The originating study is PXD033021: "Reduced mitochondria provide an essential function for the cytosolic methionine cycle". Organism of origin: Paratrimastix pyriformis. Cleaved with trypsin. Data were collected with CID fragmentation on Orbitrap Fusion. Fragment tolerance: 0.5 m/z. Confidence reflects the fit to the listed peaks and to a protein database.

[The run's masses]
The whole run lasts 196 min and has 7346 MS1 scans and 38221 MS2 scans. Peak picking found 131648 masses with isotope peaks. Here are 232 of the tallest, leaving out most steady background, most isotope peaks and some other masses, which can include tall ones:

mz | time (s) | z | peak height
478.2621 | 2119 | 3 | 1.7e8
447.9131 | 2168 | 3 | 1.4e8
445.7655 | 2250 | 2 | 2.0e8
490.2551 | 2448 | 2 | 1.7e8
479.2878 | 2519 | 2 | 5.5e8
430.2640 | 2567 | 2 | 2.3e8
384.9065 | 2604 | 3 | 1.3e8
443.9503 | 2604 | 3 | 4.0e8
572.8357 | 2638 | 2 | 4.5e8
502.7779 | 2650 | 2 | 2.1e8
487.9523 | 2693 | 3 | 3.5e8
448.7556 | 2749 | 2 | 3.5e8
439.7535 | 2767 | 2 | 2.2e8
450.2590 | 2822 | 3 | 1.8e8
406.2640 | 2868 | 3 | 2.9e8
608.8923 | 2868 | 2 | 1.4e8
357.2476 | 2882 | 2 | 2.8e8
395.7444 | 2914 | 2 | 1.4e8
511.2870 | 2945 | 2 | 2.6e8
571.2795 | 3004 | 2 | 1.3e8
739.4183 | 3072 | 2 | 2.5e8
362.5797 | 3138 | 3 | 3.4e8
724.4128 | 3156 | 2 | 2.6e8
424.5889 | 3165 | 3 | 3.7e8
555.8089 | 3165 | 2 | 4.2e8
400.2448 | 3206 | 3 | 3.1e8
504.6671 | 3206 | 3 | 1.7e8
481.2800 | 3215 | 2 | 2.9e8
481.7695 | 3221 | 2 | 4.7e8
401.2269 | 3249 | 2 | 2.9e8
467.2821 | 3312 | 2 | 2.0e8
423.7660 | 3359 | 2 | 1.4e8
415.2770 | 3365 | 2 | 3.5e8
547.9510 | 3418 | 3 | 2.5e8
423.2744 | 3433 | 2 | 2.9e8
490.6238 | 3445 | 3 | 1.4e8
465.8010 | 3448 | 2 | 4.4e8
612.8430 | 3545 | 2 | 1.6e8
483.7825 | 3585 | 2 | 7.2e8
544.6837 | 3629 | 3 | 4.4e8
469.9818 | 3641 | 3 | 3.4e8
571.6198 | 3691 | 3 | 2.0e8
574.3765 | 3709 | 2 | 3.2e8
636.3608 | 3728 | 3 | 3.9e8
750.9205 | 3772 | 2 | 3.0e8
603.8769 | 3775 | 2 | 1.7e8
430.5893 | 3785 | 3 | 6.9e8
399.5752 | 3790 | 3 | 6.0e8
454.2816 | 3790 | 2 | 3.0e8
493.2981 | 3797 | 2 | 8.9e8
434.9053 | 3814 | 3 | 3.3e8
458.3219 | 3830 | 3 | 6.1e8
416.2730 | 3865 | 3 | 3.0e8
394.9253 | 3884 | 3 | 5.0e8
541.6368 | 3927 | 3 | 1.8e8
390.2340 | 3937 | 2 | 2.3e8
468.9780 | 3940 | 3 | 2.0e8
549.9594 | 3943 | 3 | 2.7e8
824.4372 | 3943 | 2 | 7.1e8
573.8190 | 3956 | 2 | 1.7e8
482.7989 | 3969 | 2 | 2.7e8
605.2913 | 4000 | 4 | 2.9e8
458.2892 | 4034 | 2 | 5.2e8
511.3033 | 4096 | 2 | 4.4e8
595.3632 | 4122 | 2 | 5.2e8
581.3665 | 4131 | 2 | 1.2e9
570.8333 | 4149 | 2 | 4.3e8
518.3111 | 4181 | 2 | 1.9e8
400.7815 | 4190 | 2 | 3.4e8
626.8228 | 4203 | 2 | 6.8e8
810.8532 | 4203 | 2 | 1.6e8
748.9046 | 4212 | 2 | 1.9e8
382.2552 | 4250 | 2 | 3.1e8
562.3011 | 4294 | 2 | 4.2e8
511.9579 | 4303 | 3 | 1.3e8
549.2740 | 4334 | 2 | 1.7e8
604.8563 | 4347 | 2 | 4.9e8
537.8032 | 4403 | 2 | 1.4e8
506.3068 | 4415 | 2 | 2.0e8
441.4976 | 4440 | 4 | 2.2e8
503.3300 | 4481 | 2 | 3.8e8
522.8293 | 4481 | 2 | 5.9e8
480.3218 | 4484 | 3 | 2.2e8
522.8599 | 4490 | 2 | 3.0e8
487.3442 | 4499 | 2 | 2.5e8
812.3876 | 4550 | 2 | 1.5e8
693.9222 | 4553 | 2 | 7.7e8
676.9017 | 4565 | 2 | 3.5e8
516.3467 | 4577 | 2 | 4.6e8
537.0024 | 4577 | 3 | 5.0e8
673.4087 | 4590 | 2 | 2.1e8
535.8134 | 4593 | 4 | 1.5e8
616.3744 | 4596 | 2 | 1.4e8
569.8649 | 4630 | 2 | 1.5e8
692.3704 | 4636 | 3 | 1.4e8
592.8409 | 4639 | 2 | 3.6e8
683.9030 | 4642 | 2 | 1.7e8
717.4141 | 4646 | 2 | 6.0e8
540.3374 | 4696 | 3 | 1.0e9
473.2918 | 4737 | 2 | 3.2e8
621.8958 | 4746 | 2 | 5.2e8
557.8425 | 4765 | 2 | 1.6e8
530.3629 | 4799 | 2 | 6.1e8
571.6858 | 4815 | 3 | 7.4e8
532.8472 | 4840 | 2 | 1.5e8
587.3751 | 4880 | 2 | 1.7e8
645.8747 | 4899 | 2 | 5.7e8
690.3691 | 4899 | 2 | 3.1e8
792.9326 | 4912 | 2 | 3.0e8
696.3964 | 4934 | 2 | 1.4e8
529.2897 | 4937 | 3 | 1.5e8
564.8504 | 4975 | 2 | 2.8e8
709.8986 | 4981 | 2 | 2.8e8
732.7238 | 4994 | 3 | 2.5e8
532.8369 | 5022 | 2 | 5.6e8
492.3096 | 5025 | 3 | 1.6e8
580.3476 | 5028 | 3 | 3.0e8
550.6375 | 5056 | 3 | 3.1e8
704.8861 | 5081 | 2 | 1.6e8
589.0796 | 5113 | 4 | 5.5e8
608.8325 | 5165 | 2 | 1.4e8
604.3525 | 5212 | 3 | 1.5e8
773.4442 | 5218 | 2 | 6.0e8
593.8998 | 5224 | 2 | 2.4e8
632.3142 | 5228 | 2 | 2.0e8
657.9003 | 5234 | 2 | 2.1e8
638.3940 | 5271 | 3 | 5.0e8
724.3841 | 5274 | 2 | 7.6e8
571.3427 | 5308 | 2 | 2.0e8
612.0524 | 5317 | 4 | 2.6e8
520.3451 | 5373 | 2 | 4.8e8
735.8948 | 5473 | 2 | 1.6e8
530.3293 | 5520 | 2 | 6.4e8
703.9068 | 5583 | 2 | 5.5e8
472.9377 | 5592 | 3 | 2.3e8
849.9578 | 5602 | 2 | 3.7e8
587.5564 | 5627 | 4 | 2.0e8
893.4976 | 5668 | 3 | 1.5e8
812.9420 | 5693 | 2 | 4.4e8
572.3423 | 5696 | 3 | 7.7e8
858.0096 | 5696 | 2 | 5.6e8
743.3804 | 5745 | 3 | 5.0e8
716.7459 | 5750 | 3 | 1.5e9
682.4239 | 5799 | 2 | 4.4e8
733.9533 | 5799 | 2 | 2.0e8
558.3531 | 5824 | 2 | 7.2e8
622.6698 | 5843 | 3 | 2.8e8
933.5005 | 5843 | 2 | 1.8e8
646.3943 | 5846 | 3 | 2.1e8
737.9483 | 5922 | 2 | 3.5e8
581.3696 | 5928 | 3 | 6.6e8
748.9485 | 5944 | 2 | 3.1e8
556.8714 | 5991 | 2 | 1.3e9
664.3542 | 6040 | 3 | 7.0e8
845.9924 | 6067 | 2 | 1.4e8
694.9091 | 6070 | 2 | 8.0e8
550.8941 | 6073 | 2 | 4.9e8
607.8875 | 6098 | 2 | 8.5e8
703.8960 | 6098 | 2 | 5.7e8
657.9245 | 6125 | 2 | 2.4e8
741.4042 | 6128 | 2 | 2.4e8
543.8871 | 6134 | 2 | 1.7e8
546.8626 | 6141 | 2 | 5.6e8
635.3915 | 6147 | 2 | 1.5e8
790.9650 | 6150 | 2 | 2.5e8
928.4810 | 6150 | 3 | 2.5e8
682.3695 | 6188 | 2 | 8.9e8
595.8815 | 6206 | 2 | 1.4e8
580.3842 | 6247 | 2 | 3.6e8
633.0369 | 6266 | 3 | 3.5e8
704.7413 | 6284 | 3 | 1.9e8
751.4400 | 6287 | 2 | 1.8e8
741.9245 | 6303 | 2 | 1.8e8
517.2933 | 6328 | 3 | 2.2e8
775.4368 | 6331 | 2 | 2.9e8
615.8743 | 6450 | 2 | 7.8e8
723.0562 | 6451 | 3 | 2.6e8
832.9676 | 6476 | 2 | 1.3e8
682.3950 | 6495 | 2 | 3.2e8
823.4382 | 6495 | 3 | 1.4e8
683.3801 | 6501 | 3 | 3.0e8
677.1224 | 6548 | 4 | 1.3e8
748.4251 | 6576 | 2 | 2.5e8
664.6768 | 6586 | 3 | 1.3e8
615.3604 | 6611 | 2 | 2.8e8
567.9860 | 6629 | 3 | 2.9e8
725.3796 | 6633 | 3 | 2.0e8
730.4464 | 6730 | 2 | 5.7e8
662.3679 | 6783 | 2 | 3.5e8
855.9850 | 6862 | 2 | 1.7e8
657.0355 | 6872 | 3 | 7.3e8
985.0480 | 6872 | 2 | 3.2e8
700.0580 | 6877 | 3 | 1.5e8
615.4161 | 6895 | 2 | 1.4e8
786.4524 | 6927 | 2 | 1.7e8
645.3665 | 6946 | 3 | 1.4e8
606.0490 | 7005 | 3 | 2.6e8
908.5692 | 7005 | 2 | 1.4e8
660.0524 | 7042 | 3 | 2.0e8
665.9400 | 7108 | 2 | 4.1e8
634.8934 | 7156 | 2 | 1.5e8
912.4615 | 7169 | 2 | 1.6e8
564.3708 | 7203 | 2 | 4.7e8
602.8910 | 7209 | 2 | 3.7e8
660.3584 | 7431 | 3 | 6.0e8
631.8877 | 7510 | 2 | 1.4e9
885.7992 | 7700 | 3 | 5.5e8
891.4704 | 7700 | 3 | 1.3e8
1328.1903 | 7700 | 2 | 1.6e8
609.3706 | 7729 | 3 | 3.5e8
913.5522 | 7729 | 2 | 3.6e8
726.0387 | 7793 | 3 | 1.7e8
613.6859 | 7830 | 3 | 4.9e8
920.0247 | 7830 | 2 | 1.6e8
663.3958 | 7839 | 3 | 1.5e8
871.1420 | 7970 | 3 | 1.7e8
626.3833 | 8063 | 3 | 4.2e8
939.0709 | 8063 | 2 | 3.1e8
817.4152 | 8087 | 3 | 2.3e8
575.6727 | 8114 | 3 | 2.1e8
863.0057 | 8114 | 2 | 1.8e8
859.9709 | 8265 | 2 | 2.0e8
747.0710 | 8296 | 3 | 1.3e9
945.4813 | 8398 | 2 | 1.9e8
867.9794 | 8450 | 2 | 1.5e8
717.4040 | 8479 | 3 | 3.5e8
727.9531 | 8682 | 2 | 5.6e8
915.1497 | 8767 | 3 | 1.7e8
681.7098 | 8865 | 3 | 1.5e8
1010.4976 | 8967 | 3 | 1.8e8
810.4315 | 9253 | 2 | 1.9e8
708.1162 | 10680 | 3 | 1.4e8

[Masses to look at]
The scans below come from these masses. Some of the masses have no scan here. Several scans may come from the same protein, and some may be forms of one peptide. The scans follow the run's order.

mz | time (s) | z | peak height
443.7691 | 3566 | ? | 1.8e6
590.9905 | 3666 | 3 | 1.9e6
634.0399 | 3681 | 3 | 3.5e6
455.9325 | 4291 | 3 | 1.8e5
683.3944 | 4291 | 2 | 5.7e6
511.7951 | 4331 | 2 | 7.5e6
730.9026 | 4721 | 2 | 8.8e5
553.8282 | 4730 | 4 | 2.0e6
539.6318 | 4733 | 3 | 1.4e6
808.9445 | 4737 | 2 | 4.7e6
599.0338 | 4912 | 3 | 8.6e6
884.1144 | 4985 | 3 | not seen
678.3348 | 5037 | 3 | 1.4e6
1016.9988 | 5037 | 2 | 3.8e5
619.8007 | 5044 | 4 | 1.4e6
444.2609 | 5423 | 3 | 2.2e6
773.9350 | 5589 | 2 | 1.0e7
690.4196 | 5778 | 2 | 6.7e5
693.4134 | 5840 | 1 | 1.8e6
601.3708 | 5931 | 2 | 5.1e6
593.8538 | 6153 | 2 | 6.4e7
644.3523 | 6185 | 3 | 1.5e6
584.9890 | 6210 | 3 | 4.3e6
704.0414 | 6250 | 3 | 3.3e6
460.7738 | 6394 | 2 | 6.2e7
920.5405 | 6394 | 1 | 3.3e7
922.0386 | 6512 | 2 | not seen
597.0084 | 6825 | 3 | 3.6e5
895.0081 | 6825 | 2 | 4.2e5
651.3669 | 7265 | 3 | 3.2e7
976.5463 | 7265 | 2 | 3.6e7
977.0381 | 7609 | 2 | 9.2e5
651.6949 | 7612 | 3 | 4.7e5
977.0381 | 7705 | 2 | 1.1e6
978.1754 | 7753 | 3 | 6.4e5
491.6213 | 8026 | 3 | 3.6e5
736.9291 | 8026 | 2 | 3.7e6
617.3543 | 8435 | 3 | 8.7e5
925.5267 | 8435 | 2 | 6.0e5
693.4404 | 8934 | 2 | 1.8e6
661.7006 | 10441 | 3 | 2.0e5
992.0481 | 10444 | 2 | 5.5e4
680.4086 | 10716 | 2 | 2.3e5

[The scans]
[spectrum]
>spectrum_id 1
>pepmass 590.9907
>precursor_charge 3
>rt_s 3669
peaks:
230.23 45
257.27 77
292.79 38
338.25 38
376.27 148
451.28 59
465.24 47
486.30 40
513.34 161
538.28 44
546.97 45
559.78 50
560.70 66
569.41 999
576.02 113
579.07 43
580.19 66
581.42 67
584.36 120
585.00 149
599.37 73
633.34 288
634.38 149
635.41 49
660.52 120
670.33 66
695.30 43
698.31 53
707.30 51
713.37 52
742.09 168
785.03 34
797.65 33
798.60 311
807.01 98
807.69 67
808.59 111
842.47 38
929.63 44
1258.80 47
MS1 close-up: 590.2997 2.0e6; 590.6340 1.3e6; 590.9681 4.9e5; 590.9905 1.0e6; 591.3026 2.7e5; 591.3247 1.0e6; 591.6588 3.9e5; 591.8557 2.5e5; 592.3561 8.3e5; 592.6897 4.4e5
Peaks accounted for: 257.27 is y2(2+); 292.79 is y3(2+); 376.27 is y1; 465.24 is b6(2+); 486.30 is b2; 513.34 is y2; 581.42 is b3-18; 584.36 is y3; 585.00 is prec-18(3+); 599.37 is b3; 670.33 is b4; 695.30 is y4-18; 707.30 is y10(2+); 713.37 is y4; 798.60 is b5; 842.47 is y5; 929.63 is b6
Leading candidate: [TMT6plex]-QQIAQMEEAHK[TMT6plex]
Assignment confidence: firm, 99%
From: Uncharacterized protein (PAPYR_4969, A0ABQ8UME4)

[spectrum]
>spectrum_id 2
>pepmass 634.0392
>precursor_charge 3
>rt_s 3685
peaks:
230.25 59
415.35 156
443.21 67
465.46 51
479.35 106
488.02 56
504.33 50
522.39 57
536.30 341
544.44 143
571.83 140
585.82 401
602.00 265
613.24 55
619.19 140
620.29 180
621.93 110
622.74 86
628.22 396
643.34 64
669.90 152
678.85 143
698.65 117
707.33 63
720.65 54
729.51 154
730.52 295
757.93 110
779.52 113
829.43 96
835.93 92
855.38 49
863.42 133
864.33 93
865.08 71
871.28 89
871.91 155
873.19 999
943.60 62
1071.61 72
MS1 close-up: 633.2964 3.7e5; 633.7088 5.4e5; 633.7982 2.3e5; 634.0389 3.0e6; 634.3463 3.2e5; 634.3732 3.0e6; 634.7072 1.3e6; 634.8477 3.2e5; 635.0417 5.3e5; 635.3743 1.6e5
Peaks accounted for: 415.35 is y8(2+) or b3(2+); 443.21 is y4; 479.35 is b4(2+); 536.30 is y10(2+); 544.44 is y5; 585.82 is b6(2+); 628.22 is prec-18(3+); 643.34 is y6; 669.90 is b8-18(2+); 678.85 is b8(2+); 720.65 is b9-18(2+); 729.51 is b9(2+); 730.52 is y7; 757.93 is b10(2+); 779.52 is y12(2+); 829.43 is y8; 863.42 is b12(2+); 943.60 is y9
Leading candidate: [TMT6plex]-LK[TMT6plex]EQNVSVTGPNR
Assignment confidence: firm, 99%
From: DNA-directed RNA polymerase subunit (PAPYR_1199, A0ABQ8UWU1)

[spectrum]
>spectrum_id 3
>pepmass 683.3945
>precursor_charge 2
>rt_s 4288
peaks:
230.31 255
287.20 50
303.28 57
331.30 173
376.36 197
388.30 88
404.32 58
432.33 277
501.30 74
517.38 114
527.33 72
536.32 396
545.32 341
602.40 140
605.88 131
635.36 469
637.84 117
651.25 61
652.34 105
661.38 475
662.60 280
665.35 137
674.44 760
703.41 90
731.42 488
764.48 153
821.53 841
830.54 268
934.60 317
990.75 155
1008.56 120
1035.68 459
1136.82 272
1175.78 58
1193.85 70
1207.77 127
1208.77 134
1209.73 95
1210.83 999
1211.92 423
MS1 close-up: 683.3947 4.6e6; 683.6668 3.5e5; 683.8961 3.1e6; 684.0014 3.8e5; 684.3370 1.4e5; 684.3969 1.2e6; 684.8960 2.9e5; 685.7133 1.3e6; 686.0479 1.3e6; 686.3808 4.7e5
Peaks accounted for: 303.28 is a1; 331.30 is b1; 376.36 is y1; 404.32 is a2; 432.33 is b2; 517.38 is a3; 527.33 is b3-18; 536.32 is y2; 545.32 is b3; 602.40 is b4; 635.36 is y3; 674.44 is prec-18(2+); 731.42 is b5; 764.48 is y4; 821.53 is y5; 830.54 is b6; 934.60 is y6; 1035.68 is y7
Leading candidate: [TMT6plex]-TTLGEVC[Carbamidomethyl]K[TMT6plex]
Assignment confidence: firm, 99%
From: DNA-directed RNA polymerase subunit (PAPYR_1199, A0ABQ8UWU1)

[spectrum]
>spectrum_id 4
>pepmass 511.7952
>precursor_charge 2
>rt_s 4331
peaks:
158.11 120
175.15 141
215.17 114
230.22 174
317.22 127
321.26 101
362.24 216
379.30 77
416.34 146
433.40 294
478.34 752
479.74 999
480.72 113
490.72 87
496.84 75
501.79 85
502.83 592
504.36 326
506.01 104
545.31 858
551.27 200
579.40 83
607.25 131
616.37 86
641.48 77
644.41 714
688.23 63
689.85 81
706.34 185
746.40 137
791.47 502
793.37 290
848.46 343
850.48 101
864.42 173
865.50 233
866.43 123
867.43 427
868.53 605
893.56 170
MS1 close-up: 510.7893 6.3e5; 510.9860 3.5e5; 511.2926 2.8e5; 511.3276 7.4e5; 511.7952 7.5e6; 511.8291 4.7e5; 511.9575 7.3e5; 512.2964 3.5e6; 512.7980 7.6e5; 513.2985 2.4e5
Peaks accounted for: 158.11 is y1-17; 175.15 is y1; 215.17 is y2-17; 317.22 is b1; 362.24 is y3-17; 379.30 is y3; 416.34 is b2; 478.34 is y4; 502.83 is prec-18(2+); 545.31 is b3; 607.25 is y5; 616.37 is a4; 644.41 is b4; 706.34 is y6; 791.47 is b5; 848.46 is b6
Leading candidate: [TMT6plex]-SVQ[Deamidated]VFGR
Assignment confidence: firm, 99%
From: 40S ribosomal protein S16-1 (PAPYR_5594, A0ABQ8UHB8)

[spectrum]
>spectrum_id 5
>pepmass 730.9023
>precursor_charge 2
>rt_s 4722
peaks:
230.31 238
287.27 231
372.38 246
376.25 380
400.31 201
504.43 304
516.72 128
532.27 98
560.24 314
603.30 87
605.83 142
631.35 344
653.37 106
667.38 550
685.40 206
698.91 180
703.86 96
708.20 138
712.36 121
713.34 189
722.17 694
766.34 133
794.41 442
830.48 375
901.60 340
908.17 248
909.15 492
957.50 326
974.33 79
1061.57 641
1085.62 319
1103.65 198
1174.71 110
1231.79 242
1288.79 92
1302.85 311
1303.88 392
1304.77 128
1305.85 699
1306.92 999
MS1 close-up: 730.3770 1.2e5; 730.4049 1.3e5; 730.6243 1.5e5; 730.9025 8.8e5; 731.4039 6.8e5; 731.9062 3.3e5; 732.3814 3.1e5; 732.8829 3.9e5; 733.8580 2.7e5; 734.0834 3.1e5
Peaks accounted for: 287.27 is b1; 372.38 is a2; 376.25 is y1; 400.31 is b2; 504.43 is y2; 532.27 is a3; 560.24 is b3; 631.35 is b4; 667.38 is y3; 722.17 is prec-18(2+); 794.41 is b5; 830.48 is y4; 901.60 is y5; 957.50 is b6; 1061.57 is y6; 1085.62 is b7; 1174.71 is y7
Leading candidate: [TMT6plex]-GIC[Carbamidomethyl]AYYQK[TMT6plex]
Assignment confidence: firm, 99%
From: 40S ribosomal protein S16-1 (PAPYR_5594, A0ABQ8UHB8)

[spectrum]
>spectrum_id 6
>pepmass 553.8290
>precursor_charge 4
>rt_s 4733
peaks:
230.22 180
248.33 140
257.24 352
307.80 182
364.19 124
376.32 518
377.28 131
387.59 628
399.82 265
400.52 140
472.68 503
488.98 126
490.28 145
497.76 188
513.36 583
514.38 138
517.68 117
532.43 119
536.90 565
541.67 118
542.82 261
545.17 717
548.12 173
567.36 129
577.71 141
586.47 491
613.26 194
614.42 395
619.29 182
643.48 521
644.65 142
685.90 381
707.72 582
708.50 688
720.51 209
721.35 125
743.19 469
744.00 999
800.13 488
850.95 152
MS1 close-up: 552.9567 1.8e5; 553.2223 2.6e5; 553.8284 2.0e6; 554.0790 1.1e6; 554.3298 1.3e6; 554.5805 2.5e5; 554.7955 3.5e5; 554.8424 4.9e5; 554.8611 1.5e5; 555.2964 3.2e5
Peaks accounted for: 257.24 is y2(2+); 307.80 is y3(2+); 376.32 is y1; 377.28 is y1 isotope; 387.59 is b3(2+); 399.82 is y5(2+); 472.68 is b5(2+); 513.36 is y2; 514.38 is y2 isotope; 536.90 is b6(2+); 542.82 is y13(3+); 586.47 is b7(2+); 613.26 is b13(3+); 614.42 is y3; 643.48 is b8(2+); 707.72 is b9(2+); 720.51 is y11(2+); 800.13 is b11(2+); 850.95 is b12(2+)
Leading candidate: [TMT6plex]-K[TMT6plex]ADVAEVNEALTHK[TMT6plex]
Assignment confidence: firm, 99%
From: Uncharacterized protein (PAPYR_13511, A0ABQ8U079)

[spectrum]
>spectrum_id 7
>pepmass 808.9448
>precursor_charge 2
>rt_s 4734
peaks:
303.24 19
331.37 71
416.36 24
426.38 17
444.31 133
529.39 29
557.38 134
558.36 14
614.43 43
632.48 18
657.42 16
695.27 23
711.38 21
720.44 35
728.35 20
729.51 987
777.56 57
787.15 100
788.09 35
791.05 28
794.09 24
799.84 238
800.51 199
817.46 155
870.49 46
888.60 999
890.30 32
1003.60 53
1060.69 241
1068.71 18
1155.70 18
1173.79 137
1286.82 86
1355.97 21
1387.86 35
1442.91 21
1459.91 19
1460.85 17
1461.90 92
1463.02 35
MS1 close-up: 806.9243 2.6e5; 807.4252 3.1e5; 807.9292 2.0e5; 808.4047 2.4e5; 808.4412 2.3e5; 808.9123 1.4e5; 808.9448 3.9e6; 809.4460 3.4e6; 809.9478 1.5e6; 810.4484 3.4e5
Peaks accounted for: 303.24 is a1; 331.37 is b1; 416.36 is a2; 426.38 is b2-18; 444.31 is b2; 529.39 is a3; 557.38 is b3; 558.36 is b3 isotope; 614.43 is b4; 711.38 is b5-18; 720.44 is y8; 729.51 is b5; 799.84 is prec-18(2+); 817.46 is y9; 870.49 is y10-18; 888.60 is y10; 1003.60 is y11; 1060.69 is y12; 1068.71 is b10; 1173.79 is y13; 1286.82 is y14; 1355.97 is b13; 1442.91 is b14
Leading candidate: [TMT6plex]-TLLGDAPGGGSTVSR
Assignment confidence: firm, 99%
From: DNA-directed RNA polymerase subunit (PAPYR_1199, A0ABQ8UWU1)

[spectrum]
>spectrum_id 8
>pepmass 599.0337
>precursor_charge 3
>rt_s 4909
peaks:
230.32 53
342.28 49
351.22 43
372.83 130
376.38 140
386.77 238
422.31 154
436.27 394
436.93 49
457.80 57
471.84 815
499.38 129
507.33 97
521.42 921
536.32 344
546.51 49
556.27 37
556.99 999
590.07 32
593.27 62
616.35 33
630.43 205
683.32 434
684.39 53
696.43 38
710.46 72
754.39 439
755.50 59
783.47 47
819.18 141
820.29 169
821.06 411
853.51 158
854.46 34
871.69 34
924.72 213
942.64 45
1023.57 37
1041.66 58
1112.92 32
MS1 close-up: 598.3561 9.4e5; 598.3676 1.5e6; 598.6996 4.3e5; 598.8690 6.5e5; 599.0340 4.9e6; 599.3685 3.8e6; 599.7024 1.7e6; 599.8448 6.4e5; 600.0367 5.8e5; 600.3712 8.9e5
Peaks accounted for: 351.22 is b2(2+); 376.38 is y1; 386.77 is b3(2+); 436.27 is b4(2+); 471.84 is b5(2+); 521.42 is b6(2+); 536.32 is y2; 556.99 is b7(2+); 593.27 is prec-18(3+); 630.43 is b8(2+); 683.32 is y3; 710.46 is b9(2+); 754.39 is y4; 853.51 is y5; 854.46 is y5 isotope; 871.69 is b4; 924.72 is y6 or b5-18; 942.64 is b5; 1023.57 is y7; 1041.66 is b6
Leading candidate: [TMT6plex]-K[TMT6plex]NAVAVAFC[Carbamidomethyl]K[TMT6plex]
Assignment confidence: firm, 99%
From: 40S ribosomal protein S16-1 (PAPYR_5594, A0ABQ8UHB8)

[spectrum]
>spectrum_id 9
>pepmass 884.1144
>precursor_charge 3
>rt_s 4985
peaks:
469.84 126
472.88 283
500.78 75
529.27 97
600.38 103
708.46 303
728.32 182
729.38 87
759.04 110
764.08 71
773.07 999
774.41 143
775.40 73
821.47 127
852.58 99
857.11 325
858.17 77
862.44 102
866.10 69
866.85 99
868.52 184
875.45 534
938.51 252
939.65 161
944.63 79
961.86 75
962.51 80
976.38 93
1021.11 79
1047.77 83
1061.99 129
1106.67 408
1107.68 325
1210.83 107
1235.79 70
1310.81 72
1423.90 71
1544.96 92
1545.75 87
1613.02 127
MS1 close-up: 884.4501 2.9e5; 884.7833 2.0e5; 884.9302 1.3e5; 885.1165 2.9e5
Peaks accounted for: 469.84 is y10(2+); 472.88 is b7(2+); 529.27 is y5; 600.38 is y6; 708.46 is b12(2+); 728.32 is y8; 729.38 is y8 isotope; 764.08 is b13-18(2+); 773.07 is b13(2+); 821.47 is b14(2+); 857.11 is b15(2+); 938.51 is y10; 939.65 is y10 isotope; 944.63 is b7; 961.86 is b17(2+); 1061.99 is b20(2+); 1106.67 is y12; 1107.68 is y12 isotope; 1235.79 is y13
Leading candidate: [TMT6plex]-GRDEAADLTAGEEPAPLGAAPAEGR
Assignment confidence: good, 90%
From: Uncharacterized protein (PAPYR_4969, A0ABQ8UME4)

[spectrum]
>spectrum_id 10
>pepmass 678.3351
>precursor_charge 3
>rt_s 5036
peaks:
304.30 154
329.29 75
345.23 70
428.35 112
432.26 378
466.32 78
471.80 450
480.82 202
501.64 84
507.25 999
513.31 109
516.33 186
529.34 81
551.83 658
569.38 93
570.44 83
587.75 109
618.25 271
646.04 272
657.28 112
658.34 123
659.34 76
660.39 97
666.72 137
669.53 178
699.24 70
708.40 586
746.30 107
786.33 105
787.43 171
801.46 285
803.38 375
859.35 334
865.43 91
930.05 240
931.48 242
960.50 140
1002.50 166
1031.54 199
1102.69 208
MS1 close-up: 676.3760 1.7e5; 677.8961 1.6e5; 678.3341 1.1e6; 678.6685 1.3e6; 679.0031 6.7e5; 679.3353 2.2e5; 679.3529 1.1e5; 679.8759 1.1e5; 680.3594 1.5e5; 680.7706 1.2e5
Peaks accounted for: 304.30 is y2; 329.29 is y5-18(2+); 345.23 is b1; 432.26 is y3; 466.32 is y7(2+); 501.64 is y8(2+); 507.25 is b8-18(2+); 516.33 is a3 or b8(2+); 551.83 is b9(2+); 587.75 is y10(2+); 618.25 is y4; 657.28 is y5-18; 658.34 is y5-17; 659.34 is b4; 699.24 is b12-18(2+); 708.40 is b12(2+); 746.30 is b5; 786.33 is y6-17; 801.46 is b13(2+); 803.38 is y6; 859.35 is b6; 865.43 is b14(2+); 930.05 is b15(2+); 931.48 is y7; 960.50 is b7; 1002.50 is y8; 1031.54 is b8; 1102.69 is b9
Leading candidate: [TMT6plex]-DAQDSITAAQQGWQER
Assignment confidence: firm, 99%
From: Uncharacterized protein (PAPYR_4969, A0ABQ8UME4)

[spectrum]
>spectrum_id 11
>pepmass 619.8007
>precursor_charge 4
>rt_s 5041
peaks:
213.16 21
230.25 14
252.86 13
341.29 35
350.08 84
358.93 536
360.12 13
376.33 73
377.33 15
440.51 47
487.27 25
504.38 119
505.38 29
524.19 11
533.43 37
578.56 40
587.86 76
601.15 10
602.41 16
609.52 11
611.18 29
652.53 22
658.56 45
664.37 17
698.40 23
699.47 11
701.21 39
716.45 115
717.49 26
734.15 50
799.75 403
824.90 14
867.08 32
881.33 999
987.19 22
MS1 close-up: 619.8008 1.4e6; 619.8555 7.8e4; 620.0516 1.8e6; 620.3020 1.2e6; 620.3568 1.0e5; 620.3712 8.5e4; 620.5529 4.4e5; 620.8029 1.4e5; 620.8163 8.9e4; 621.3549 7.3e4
Peaks accounted for: 350.08 is y4-18(2+); 358.93 is y4(2+); 376.33 is y1; 377.33 is y1 isotope; 440.51 is y5(2+); 487.27 is y2-17; 504.38 is y2; 505.38 is y2 isotope; 533.43 is b10(3+); 716.45 is y4; 717.49 is y4 isotope; 734.15 is b9(2+); 799.75 is b10(2+); 881.33 is b11(2+); 987.19 is b13(2+)
Leading candidate: [TMT6plex]-HYNYPHDFYMYPDQK[TMT6plex]
Assignment confidence: firm, 99%
From: Palmitoyltransferase (PAPYR_3631, A0ABQ8UM32)

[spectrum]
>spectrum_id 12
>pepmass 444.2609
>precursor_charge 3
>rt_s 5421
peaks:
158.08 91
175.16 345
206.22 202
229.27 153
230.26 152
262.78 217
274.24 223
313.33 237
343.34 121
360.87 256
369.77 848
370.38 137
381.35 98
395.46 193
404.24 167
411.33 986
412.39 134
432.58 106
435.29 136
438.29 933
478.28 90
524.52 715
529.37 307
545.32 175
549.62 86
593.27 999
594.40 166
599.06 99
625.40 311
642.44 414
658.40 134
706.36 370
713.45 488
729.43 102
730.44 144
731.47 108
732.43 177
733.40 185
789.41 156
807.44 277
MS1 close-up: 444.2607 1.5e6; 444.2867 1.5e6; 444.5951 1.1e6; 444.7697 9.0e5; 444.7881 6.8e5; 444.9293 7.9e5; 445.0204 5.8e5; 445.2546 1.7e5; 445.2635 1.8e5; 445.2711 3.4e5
Peaks accounted for: 158.08 is y1-17; 175.16 is y1; 206.22 is y3(2+); 262.78 is y4(2+); 274.24 is y2; 313.33 is y5(2+); 360.87 is y6-18(2+); 369.77 is y6(2+); 395.46 is b5-18(2+); 404.24 is b5(2+); 411.33 is y3; 412.39 is y3 isotope; 438.29 is prec-18(3+); 478.28 is b2; 524.52 is y4; 529.37 is b7(2+); 593.27 is b3; 594.40 is b3 isotope; 625.40 is y5; 706.36 is b4; 807.44 is b5
Leading candidate: [TMT6plex]-TFDLTIHVR
Assignment confidence: firm, 99%
From: FACT complex subunit SSRP1 (PAPYR_2412, A0ABQ8UTF3)

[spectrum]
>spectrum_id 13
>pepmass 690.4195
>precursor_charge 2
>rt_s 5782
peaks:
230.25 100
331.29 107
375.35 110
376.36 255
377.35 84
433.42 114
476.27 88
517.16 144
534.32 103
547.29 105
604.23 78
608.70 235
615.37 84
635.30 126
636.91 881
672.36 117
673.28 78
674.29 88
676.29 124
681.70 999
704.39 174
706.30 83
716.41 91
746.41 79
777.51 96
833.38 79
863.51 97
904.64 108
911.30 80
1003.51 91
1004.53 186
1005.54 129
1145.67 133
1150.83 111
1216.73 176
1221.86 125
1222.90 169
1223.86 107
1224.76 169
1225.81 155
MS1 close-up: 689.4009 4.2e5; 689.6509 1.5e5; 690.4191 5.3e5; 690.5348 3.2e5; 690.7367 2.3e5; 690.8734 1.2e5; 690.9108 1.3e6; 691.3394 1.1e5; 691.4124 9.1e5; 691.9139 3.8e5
Peaks accounted for: 376.36 is y1; 433.42 is y2; 476.27 is b2; 534.32 is y3; 547.29 is b3; 676.29 is b4; 681.70 is prec-18(2+); 704.39 is y5; 833.38 is y6; 904.64 is y7; 1003.51 is y8; 1004.53 is b8; 1005.54 is b8 isotope
Leading candidate: [TMT6plex]-FVAEGLTGK[TMT6plex]
Assignment confidence: firm, 99%
From: CAMK family protein kinase (PAPYR_3468, A0ABQ8UMN0)

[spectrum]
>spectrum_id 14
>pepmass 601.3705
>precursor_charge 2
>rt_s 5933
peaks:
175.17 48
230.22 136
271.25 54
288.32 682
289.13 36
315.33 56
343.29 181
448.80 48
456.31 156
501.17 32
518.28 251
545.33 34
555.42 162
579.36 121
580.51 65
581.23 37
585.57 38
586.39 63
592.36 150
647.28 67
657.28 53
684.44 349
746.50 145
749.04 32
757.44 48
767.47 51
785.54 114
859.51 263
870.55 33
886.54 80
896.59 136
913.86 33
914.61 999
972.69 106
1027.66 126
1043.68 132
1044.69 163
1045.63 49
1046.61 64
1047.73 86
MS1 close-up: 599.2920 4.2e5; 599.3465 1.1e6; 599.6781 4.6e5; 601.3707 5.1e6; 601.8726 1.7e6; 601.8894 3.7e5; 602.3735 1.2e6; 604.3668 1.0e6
Peaks accounted for: 175.17 is y1; 271.25 is y2-17; 288.32 is y2; 315.33 is a1; 343.29 is b1; 456.31 is b2; 518.28 is y4; 555.42 is b3; 592.36 is prec-18(2+); 647.28 is y5; 684.44 is b4; 746.50 is y6; 757.44 is a5; 767.47 is b5-18; 785.54 is b5; 859.51 is y7; 886.54 is a6; 896.59 is b6-18; 914.61 is b6; 1027.66 is b7
Leading candidate: [TMT6plex]-LLVETELR
Assignment confidence: firm, 99%
From: Uncharacterized protein (PAPYR_4969, A0ABQ8UME4)

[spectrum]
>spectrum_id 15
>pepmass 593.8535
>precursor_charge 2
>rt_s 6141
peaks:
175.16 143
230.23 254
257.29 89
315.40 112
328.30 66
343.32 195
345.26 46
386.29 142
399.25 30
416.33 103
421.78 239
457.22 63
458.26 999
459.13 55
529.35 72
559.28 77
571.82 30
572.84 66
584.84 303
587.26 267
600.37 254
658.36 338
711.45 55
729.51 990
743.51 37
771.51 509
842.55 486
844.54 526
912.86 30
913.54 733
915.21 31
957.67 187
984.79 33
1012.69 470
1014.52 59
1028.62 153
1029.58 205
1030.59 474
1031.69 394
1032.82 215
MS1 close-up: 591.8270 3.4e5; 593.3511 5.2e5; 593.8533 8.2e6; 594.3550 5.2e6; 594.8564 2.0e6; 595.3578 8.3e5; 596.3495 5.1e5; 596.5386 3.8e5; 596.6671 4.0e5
Peaks accounted for: 175.16 is y1; 257.29 is y2-17; 315.40 is a1; 328.30 is y3-17; 343.32 is b1; 345.26 is y3; 399.25 is y4-17; 416.33 is y4; 458.26 is b2; 459.13 is b2 isotope; 529.35 is y5; 559.28 is a3; 584.84 is prec-18(2+); 587.26 is b3; 600.37 is y6; 658.36 is b4; 711.45 is y7-18; 729.51 is y7; 743.51 is a5; 771.51 is b5; 842.55 is b6; 844.54 is y8; 913.54 is b7; 1012.69 is b8
Leading candidate: [TMT6plex]-LDEALAAVR
Assignment confidence: firm, 99%
From: Uncharacterized protein (PAPYR_4969, A0ABQ8UME4)

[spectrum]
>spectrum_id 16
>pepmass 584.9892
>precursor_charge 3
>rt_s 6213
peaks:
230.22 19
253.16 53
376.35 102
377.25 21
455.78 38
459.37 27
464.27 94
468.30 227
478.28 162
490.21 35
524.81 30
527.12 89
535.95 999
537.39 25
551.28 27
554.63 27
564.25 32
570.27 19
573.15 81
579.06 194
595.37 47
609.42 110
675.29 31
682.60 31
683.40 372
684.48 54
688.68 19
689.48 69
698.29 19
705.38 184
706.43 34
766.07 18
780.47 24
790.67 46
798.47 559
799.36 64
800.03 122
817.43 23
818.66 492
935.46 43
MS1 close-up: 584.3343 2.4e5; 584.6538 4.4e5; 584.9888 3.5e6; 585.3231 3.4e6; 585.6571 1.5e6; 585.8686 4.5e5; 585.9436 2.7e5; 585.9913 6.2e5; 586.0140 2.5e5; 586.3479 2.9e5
Peaks accounted for: 376.35 is y1; 468.30 is y5(2+); 478.28 is b6(2+); 490.21 is b2; 524.81 is y6(2+); 535.95 is b7(2+); 579.06 is prec-18(3+); 609.42 is b8(2+); 683.40 is y3; 684.48 is y3 isotope; 705.38 is b4; 706.43 is b4 isotope; 780.47 is y4-18; 798.47 is y4; 799.36 is y4 isotope; 818.66 is b5; 935.46 is y5
Leading candidate: [TMT6plex]-FLTNLHDFC[Carbamidomethyl]K[TMT6plex]
Assignment confidence: firm, 99%
From: DNA-directed RNA polymerase subunit (PAPYR_1199, A0ABQ8UWU1)

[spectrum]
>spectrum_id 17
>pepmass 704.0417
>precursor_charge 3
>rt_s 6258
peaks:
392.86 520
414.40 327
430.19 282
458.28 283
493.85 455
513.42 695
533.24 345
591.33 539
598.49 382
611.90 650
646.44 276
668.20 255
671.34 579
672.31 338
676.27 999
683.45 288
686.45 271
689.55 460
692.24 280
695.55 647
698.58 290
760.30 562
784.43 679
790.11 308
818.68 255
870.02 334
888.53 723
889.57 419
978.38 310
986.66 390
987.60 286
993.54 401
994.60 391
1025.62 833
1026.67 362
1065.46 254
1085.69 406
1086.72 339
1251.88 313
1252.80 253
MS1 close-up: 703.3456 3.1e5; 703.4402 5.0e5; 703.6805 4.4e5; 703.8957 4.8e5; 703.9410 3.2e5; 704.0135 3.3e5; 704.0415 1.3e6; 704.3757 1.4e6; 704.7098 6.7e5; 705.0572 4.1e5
Peaks accounted for: 430.19 is b2; 458.28 is b7(2+); 493.85 is b8(2+); 513.42 is y8(2+); 533.24 is y4; 598.49 is y10(2+); 611.90 is b10(2+); 646.44 is y5; 671.34 is b5; 676.27 is b11(2+); 760.30 is y6; 784.43 is b6; 888.53 is y7; 889.57 is y7 isotope; 986.66 is b8; 987.60 is b8 isotope; 1025.62 is y8; 1026.67 is y8 isotope; 1085.69 is b9; 1086.72 is b9 isotope
Leading candidate: [TMT6plex]-AEAAVLMAVHQNLC[Carbamidomethyl]TPR
Assignment confidence: firm, 99%
From: DNA-directed RNA polymerase subunit (PAPYR_1199, A0ABQ8UWU1)

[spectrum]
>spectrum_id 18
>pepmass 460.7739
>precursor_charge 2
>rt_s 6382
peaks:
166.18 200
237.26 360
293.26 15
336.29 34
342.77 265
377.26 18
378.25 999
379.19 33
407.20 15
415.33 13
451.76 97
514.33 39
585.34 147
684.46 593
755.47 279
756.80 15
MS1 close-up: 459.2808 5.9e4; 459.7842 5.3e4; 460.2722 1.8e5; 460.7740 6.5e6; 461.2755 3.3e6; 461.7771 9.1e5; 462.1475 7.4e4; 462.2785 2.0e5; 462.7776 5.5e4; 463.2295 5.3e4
Peaks accounted for: 166.18 is y1; 237.26 is y2; 336.29 is y3; 415.33 is b2; 451.76 is prec-18(2+); 514.33 is b3; 585.34 is b4; 684.46 is b5; 755.47 is b6
Leading candidate: [TMT6plex]-NAVAVAF
Assignment confidence: firm, 99%
From: 40S ribosomal protein S16-1 (PAPYR_5594, A0ABQ8UHB8)

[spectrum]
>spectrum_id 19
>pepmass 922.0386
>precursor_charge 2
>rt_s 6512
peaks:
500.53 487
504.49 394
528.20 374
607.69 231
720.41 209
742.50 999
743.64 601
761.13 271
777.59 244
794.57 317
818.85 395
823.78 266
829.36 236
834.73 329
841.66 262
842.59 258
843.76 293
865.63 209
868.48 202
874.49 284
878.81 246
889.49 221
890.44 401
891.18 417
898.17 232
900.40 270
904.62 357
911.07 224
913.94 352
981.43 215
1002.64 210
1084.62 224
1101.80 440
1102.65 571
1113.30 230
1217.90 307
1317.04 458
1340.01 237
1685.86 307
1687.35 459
Peaks accounted for: 500.53 is a3; 504.49 is y2; 742.50 is b5; 743.64 is b5 isotope; 841.66 is b6; 1002.64 is y7; 1101.80 is y8; 1340.01 is b11
Leading candidate: [TMT6plex]-ANIVDVNAALEQK[TMT6plex]
Assignment confidence: good, 90%
From: Uncharacterized protein (PAPYR_13511, A0ABQ8U079)

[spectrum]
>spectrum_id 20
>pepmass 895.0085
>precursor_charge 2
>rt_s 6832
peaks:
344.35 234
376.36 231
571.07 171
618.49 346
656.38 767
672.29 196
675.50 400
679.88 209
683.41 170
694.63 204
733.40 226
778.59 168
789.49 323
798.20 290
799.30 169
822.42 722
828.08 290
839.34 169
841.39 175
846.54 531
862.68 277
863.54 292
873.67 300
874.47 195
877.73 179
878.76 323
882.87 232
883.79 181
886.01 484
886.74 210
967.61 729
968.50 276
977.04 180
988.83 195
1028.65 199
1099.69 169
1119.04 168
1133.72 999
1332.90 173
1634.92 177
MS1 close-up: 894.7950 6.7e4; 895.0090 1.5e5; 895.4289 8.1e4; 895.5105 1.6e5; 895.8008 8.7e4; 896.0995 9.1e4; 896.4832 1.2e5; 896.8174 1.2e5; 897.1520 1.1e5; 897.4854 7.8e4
Peaks accounted for: 344.35 is b1; 376.36 is y1; 656.38 is b4; 675.50 is y4; 822.42 is y5; 886.01 is prec-18(2+); 967.61 is b7; 968.50 is b7 isotope; 1133.72 is y8; 1332.90 is y10
Leading candidate: [TMT6plex]-NLAQPVDFPAMK[TMT6plex]
Assignment confidence: firm, 99%
From: Palmitoyltransferase (PAPYR_3631, A0ABQ8UM32)

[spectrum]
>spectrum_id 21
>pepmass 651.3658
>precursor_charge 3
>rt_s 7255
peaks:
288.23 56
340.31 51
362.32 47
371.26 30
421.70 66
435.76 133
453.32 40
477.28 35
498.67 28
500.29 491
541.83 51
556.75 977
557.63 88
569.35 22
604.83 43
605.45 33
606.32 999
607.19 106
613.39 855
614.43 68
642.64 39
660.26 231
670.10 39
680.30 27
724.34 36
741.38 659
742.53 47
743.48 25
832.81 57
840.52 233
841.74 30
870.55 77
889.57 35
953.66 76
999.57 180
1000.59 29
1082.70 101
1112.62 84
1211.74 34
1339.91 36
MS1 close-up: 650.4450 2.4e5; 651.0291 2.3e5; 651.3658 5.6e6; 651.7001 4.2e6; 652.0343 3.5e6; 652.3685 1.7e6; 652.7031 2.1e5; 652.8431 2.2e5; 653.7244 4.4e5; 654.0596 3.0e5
Peaks accounted for: 288.23 is y2; 371.26 is y6(2+); 435.76 is b6(2+); 477.28 is y8(2+); 500.29 is b3 or b7(2+); 541.83 is y9(2+); 556.75 is b8(2+); 606.32 is b9(2+); 613.39 is y5; 614.43 is y5 isotope; 660.26 is b4; 724.34 is y6-17; 741.38 is y6; 742.53 is y6 isotope; 840.52 is y7; 870.55 is b6; 889.57 is b14(2+); 953.66 is y8; 999.57 is b7; 1000.59 is b7 isotope; 1082.70 is y9; 1112.62 is b8; 1211.74 is b9
Leading candidate: [TMT6plex]-VNGC[Carbamidomethyl]PIELVQPEVLR
Assignment confidence: firm, 99%
From: 40S ribosomal protein S16-1 (PAPYR_5594, A0ABQ8UHB8)

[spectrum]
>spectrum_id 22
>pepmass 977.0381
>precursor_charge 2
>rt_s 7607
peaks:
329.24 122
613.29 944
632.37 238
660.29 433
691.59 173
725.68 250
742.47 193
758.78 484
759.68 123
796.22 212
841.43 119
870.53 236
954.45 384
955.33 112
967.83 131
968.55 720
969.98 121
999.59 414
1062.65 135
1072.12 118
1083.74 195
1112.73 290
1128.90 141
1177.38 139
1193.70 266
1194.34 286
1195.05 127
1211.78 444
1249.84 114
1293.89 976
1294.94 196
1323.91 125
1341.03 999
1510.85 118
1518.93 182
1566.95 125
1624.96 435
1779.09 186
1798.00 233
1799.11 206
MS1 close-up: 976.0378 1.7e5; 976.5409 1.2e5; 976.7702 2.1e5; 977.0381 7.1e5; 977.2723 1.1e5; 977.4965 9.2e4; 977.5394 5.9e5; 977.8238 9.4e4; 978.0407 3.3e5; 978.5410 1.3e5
Against scan 21, this peptide measures about 0.99 Da heavier. Shared peaks include that scan's b4, b6, b7, b8, b9 and y5.
Peaks accounted for: 329.24 is b1; 613.29 is y5; 632.37 is a4; 660.29 is b4; 742.47 is y6; 841.43 is y7; 870.53 is b6; 999.59 is b7; 1083.74 is y9; 1112.73 is b8; 1193.70 is b9-18; 1211.78 is b9; 1293.89 is y11; 1294.94 is y11 isotope; 1510.85 is y13; 1566.95 is b12; 1624.96 is y14; 1779.09 is b14
Leading candidate: [TMT6plex]-VNGC[Carbamidomethyl]PIELVQ[Deamidated]PEVLR
Assignment confidence: firm, 99%
From: 40S ribosomal protein S16-1 (PAPYR_5594, A0ABQ8UHB8)

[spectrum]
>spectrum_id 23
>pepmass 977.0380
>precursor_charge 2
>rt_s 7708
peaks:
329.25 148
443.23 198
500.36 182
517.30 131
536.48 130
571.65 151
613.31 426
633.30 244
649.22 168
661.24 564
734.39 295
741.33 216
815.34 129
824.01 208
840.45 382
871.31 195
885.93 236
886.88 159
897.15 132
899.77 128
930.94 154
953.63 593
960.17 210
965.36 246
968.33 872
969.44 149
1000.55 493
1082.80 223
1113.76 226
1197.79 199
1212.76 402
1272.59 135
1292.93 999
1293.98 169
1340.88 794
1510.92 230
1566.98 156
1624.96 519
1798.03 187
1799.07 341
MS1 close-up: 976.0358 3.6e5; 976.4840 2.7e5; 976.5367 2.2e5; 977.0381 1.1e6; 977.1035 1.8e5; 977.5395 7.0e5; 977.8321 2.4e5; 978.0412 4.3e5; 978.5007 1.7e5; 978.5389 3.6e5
Peaks accounted for: 329.25 is b1; 613.31 is y5; 633.30 is a4; 661.24 is b4; 741.33 is y6 or b5-17; 840.45 is y7; 871.31 is b6; 953.63 is y8; 968.33 is prec-18(2+); 1000.55 is b7; 1082.80 is y9; 1113.76 is b8; 1212.76 is b9; 1292.93 is y11; 1293.98 is y11 isotope; 1340.88 is b10; 1566.98 is b12; 1624.96 is y14
Leading candidate: [TMT6plex]-VN[Deamidated]GC[Carbamidomethyl]PIELVQPEVLR
Assignment confidence: tentative, 45%
Lower-ranked matches: another sequence or form (tentative, 55%)
From: 40S ribosomal protein S16-1 (PAPYR_5594, A0ABQ8UHB8), if the peptide is right

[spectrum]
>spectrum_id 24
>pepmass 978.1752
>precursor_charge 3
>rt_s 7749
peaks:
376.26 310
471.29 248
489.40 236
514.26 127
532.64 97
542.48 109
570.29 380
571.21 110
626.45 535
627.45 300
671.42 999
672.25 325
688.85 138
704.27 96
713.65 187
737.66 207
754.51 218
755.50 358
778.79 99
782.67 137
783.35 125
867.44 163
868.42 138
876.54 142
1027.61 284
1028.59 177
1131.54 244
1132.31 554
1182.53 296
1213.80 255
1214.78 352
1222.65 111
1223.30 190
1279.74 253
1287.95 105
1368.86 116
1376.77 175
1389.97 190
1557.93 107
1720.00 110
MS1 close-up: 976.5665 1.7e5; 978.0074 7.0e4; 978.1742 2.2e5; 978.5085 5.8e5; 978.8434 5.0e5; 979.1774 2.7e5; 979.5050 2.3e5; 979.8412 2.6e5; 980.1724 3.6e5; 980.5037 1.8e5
Peaks accounted for: 376.26 is y1; 471.29 is b2; 489.40 is y2; 514.26 is y6(2+); 542.48 is a3; 570.29 is b3; 571.21 is b3 isotope; 626.45 is y3; 671.42 is b4; 672.25 is b4 isotope; 688.85 is y8(2+); 713.65 is b12(2+); 754.51 is y4; 778.79 is b13(2+); 783.35 is y10(2+); 1027.61 is y6; 1028.59 is y6 isotope; 1131.54 is y17(2+); 1182.53 is y18(2+) or b9; 1213.80 is y7 or b19-18(2+); 1368.86 is b11; 1376.77 is y8; 1720.00 is b14
Leading candidate: [TMT6plex]-LQVTPPDTTGEGMYWC[Carbamidomethyl]LQHLK[TMT6plex]
Assignment confidence: firm, 99%
From: DNA-directed RNA polymerase subunit (PAPYR_1199, A0ABQ8UWU1)

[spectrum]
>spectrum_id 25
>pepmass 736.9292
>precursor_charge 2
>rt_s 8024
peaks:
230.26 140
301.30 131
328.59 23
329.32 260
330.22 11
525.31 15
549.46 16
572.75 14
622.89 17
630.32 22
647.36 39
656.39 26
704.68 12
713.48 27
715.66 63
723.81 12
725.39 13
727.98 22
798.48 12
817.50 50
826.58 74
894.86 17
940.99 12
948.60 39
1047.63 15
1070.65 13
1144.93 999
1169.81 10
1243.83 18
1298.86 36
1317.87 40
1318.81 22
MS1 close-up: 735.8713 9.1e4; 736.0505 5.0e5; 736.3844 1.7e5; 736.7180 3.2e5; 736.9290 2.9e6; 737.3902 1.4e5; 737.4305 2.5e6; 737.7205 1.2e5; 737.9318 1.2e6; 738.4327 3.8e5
Peaks accounted for: 301.30 is a1; 329.32 is b1; 630.32 is y5-17; 647.36 is y5; 656.39 is b4; 713.48 is b5; 727.98 is prec-18(2+); 817.50 is y7; 826.58 is b6; 948.60 is y8; 1070.65 is b8; 1144.93 is y10; 1169.81 is b9; 1298.86 is b10
Leading candidate: [TMT6plex]-VPVMGLPFVER
Assignment confidence: firm, 99%
From: DNA-directed RNA polymerase subunit (PAPYR_1199, A0ABQ8UWU1)

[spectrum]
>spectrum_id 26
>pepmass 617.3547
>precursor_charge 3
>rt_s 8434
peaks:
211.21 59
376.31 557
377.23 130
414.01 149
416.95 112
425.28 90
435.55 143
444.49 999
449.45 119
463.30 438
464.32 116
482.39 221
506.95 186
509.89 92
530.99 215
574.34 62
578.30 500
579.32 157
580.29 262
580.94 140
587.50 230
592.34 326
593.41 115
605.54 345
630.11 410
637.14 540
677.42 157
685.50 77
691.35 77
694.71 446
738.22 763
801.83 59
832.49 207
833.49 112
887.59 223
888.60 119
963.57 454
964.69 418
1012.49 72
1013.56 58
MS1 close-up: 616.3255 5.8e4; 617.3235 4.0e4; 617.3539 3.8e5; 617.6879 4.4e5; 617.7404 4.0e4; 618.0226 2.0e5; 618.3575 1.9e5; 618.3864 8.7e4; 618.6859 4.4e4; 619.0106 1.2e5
Peaks accounted for: 376.31 is y1; 377.23 is y1 isotope; 416.95 is b5(2+); 444.49 is y6(2+); 463.30 is y2; 464.32 is y2 isotope; 482.39 is b6(2+); 509.89 is y7(2+); 530.99 is b7(2+); 574.34 is y8-18(2+); 578.30 is y3; 579.32 is y3 isotope; 587.50 is b8(2+); 637.14 is b9(2+); 677.42 is y4; 694.71 is b10(2+); 738.22 is b11(2+); 832.49 is b5; 833.49 is b5 isotope; 887.59 is y6; 888.60 is y6 isotope; 963.57 is b6
Leading candidate: [TMT6plex]-IVDQFMPLVDSK[TMT6plex]
Assignment confidence: firm, 99%
From: Lipid-binding serum glycoprotein N-terminal domain-containing protein (PAPYR_11344, A0ABQ8U3Z1)

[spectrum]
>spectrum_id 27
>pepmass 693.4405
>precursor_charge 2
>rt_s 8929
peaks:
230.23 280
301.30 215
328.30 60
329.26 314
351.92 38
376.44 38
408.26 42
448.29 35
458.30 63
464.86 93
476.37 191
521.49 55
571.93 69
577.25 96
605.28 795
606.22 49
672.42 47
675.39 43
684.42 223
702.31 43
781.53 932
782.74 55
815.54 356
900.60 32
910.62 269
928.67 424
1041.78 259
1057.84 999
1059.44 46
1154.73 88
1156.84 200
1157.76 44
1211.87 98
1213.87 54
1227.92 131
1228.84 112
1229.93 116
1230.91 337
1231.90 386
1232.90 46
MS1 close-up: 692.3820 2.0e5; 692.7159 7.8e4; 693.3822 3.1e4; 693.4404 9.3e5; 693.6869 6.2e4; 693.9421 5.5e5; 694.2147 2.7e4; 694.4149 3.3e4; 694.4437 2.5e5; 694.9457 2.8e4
Peaks accounted for: 301.30 is a1; 328.30 is y3-17; 329.26 is b1; 448.29 is a2; 476.37 is b2; 577.25 is a3; 605.28 is b3; 606.22 is b3 isotope; 702.31 is b4; 781.53 is y7; 815.54 is b5; 900.60 is a6; 910.62 is y8; 928.67 is b6; 1041.78 is b7; 1057.84 is y9; 1154.73 is b8; 1211.87 is b9
Leading candidate: [TMT6plex]-VFEPILLLGR
Assignment confidence: firm, 99%
From: 40S ribosomal protein S16-1 (PAPYR_5594, A0ABQ8UHB8)

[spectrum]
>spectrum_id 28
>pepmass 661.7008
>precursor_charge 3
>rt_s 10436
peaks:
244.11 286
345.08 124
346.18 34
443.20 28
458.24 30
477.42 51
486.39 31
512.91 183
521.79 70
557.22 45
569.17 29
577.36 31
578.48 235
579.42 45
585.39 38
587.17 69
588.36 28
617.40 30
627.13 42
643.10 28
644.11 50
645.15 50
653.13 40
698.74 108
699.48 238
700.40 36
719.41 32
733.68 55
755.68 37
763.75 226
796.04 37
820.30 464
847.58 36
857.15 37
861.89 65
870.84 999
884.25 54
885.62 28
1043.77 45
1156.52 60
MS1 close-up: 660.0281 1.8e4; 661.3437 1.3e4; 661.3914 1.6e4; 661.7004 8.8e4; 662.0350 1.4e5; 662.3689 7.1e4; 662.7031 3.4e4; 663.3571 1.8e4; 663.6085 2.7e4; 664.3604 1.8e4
Peaks accounted for: 244.11 is y2; 345.08 is y3; 512.91 is b8-18(2+); 521.79 is b8(2+); 578.48 is b9(2+); 587.17 is y5; 588.36 is y5 isotope; 698.74 is b11(2+); 763.75 is b12(2+); 820.30 is b13(2+); 870.84 is b14(2+); 884.25 is b6
Leading candidate: [TMT6plex]-LDPDTLSALQLEITPQ
Assignment confidence: good, 90%
From: DNA-directed RNA polymerase subunit (PAPYR_1199, A0ABQ8UWU1)

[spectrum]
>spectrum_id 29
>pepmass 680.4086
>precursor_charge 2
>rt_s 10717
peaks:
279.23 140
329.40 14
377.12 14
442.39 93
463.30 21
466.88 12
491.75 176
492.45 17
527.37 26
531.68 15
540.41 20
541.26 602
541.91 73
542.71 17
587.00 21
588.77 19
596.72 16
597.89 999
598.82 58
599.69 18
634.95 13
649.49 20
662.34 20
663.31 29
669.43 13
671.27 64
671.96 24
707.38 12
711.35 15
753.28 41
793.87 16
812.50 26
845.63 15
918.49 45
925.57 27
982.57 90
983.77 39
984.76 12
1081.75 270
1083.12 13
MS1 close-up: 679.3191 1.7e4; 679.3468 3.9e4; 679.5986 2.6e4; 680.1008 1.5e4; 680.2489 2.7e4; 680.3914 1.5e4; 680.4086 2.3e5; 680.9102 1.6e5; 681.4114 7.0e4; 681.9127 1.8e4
Peaks accounted for: 279.23 is y2; 442.39 is b2; 649.49 is y6; 812.50 is b6; 918.49 is y9; 925.57 is b7; 982.57 is b8; 983.77 is b8 isotope; 1081.75 is b9
Leading candidate: [TMT6plex]-VLPGDTLGVLF
Assignment confidence: firm, 99%
From: peptidylprolyl isomerase (PAPYR_10369, A0ABQ8UDE8)

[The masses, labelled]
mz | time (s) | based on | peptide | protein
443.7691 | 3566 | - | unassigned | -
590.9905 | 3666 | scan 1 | [TMT6plex]-QQIAQMEEAHK[TMT6plex] | Uncharacterized protein (A0ABQ8UME4)
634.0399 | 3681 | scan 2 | [TMT6plex]-LK[TMT6plex]EQNVSVTGPNR | DNA-directed RNA polymerase subunit (A0ABQ8UWU1)
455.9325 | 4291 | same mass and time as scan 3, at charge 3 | [TMT6plex]-TTLGEVC[Carbamidomethyl]K[TMT6plex] | DNA-directed RNA polymerase subunit (A0ABQ8UWU1)
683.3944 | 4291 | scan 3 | [TMT6plex]-TTLGEVC[Carbamidomethyl]K[TMT6plex] | DNA-directed RNA polymerase subunit (A0ABQ8UWU1)
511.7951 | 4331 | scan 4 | [TMT6plex]-SVQ[Deamidated]VFGR | 40S ribosomal protein S16-1 (A0ABQ8UHB8)
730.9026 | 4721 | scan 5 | [TMT6plex]-GIC[Carbamidomethyl]AYYQK[TMT6plex] | 40S ribosomal protein S16-1 (A0ABQ8UHB8)
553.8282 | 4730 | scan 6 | [TMT6plex]-K[TMT6plex]ADVAEVNEALTHK[TMT6plex] | Uncharacterized protein (A0ABQ8U079)
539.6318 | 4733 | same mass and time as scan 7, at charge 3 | [TMT6plex]-TLLGDAPGGGSTVSR | DNA-directed RNA polymerase subunit (A0ABQ8UWU1)
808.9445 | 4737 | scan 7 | [TMT6plex]-TLLGDAPGGGSTVSR | DNA-directed RNA polymerase subunit (A0ABQ8UWU1)
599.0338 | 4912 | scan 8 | [TMT6plex]-K[TMT6plex]NAVAVAFC[Carbamidomethyl]K[TMT6plex] | 40S ribosomal protein S16-1 (A0ABQ8UHB8)
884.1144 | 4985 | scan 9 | [TMT6plex]-GRDEAADLTAGEEPAPLGAAPAEGR | Uncharacterized protein (A0ABQ8UME4)
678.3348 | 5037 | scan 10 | [TMT6plex]-DAQDSITAAQQGWQER | Uncharacterized protein (A0ABQ8UME4)
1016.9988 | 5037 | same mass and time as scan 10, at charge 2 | [TMT6plex]-DAQDSITAAQQGWQER | Uncharacterized protein (A0ABQ8UME4)
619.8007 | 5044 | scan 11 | [TMT6plex]-HYNYPHDFYMYPDQK[TMT6plex] | Palmitoyltransferase (A0ABQ8UM32)
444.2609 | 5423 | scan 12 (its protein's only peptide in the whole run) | [TMT6plex]-TFDLTIHVR | FACT complex subunit SSRP1 (A0ABQ8UTF3) (rests on one peptide)
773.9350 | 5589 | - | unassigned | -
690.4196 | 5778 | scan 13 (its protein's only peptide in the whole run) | [TMT6plex]-FVAEGLTGK[TMT6plex] | CAMK family protein kinase (A0ABQ8UMN0) (rests on one peptide)
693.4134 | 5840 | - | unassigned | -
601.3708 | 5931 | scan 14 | [TMT6plex]-LLVETELR | Uncharacterized protein (A0ABQ8UME4)
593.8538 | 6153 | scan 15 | [TMT6plex]-LDEALAAVR | Uncharacterized protein (A0ABQ8UME4)
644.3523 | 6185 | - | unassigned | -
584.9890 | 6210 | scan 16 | [TMT6plex]-FLTNLHDFC[Carbamidomethyl]K[TMT6plex] | DNA-directed RNA polymerase subunit (A0ABQ8UWU1)
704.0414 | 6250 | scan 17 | [TMT6plex]-AEAAVLMAVHQNLC[Carbamidomethyl]TPR | DNA-directed RNA polymerase subunit (A0ABQ8UWU1)
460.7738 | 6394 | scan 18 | [TMT6plex]-NAVAVAF | 40S ribosomal protein S16-1 (A0ABQ8UHB8)
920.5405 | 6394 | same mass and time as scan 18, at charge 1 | [TMT6plex]-NAVAVAF | 40S ribosomal protein S16-1 (A0ABQ8UHB8)
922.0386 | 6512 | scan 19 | [TMT6plex]-ANIVDVNAALEQK[TMT6plex] | Uncharacterized protein (A0ABQ8U079)
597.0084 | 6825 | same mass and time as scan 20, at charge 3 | [TMT6plex]-NLAQPVDFPAMK[TMT6plex] | Palmitoyltransferase (A0ABQ8UM32)
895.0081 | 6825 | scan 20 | [TMT6plex]-NLAQPVDFPAMK[TMT6plex] | Palmitoyltransferase (A0ABQ8UM32)
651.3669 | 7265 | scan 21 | [TMT6plex]-VNGC[Carbamidomethyl]PIELVQPEVLR | 40S ribosomal protein S16-1 (A0ABQ8UHB8)
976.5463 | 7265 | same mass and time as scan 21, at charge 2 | [TMT6plex]-VNGC[Carbamidomethyl]PIELVQPEVLR | 40S ribosomal protein S16-1 (A0ABQ8UHB8)
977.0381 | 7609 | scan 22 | [TMT6plex]-VNGC[Carbamidomethyl]PIELVQ[Deamidated]PEVLR | 40S ribosomal protein S16-1 (A0ABQ8UHB8)
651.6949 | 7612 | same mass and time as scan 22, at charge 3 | [TMT6plex]-VNGC[Carbamidomethyl]PIELVQ[Deamidated]PEVLR | 40S ribosomal protein S16-1 (A0ABQ8UHB8)
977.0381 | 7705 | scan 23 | [TMT6plex]-VN[Deamidated]GC[Carbamidomethyl]PIELVQPEVLR (only a guess) | 40S ribosomal protein S16-1 (A0ABQ8UHB8), if the peptide is right
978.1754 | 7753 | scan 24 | [TMT6plex]-LQVTPPDTTGEGMYWC[Carbamidomethyl]LQHLK[TMT6plex] | DNA-directed RNA polymerase subunit (A0ABQ8UWU1)
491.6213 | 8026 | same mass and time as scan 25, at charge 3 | [TMT6plex]-VPVMGLPFVER | DNA-directed RNA polymerase subunit (A0ABQ8UWU1)
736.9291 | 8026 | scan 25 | [TMT6plex]-VPVMGLPFVER | DNA-directed RNA polymerase subunit (A0ABQ8UWU1)
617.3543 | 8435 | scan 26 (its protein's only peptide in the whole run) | [TMT6plex]-IVDQFMPLVDSK[TMT6plex] | Lipid-binding serum glycoprotein N-terminal domain-containing protein (A0ABQ8U3Z1) (rests on one peptide)
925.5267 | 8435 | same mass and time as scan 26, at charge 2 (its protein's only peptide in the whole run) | [TMT6plex]-IVDQFMPLVDSK[TMT6plex] | Lipid-binding serum glycoprotein N-terminal domain-containing protein (A0ABQ8U3Z1) (rests on one peptide)
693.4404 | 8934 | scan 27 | [TMT6plex]-VFEPILLLGR | 40S ribosomal protein S16-1 (A0ABQ8UHB8)
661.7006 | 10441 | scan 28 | [TMT6plex]-LDPDTLSALQLEITPQ | DNA-directed RNA polymerase subunit (A0ABQ8UWU1)
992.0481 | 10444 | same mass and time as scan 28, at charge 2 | [TMT6plex]-LDPDTLSALQLEITPQ | DNA-directed RNA polymerase subunit (A0ABQ8UWU1)
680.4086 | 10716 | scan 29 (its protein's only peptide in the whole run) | [TMT6plex]-VLPGDTLGVLF | peptidylprolyl isomerase (A0ABQ8UDE8) (rests on one peptide)

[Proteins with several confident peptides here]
- Scans 1, 9, 10, 14 and 15: 5 peptides of Uncharacterized protein (PAPYR_4969, A0ABQ8UME4). These scans cover residues 594-604, 615-622, 760-775, 1058-1066 and 1152-1176 of its 1233 residues.
- Scans 2, 3, 7, 16, 17, 24, 25 and 28: 8 peptides of DNA-directed RNA polymerase subunit (PAPYR_1199, A0ABQ8UWU1). These scans cover residues 506-522, 991-1000, 1166-1173, 1190-1205, 1219-1252, 1258-1268 and 1422-1436 of its 1470 residues.
- Scans 4, 5, 8, 18, 21, 22 and 27: 6 peptides of 40S ribosomal protein S16-1 (PAPYR_5594, A0ABQ8UHB8). These scans cover residues 7-13, 15-24, 32-46, 49-58 and 89-96 of its 144 residues. Scan 23 may belong here too.
- Scans 6 and 19: 2 peptides of Uncharacterized protein (PAPYR_13511, A0ABQ8U079). These scans cover residues 4-30 of its 84 residues.
- Scans 11 and 20: 2 peptides of Palmitoyltransferase (PAPYR_3631, A0ABQ8UM32). These scans cover residues 135-149 and 360-371 of its 872 residues.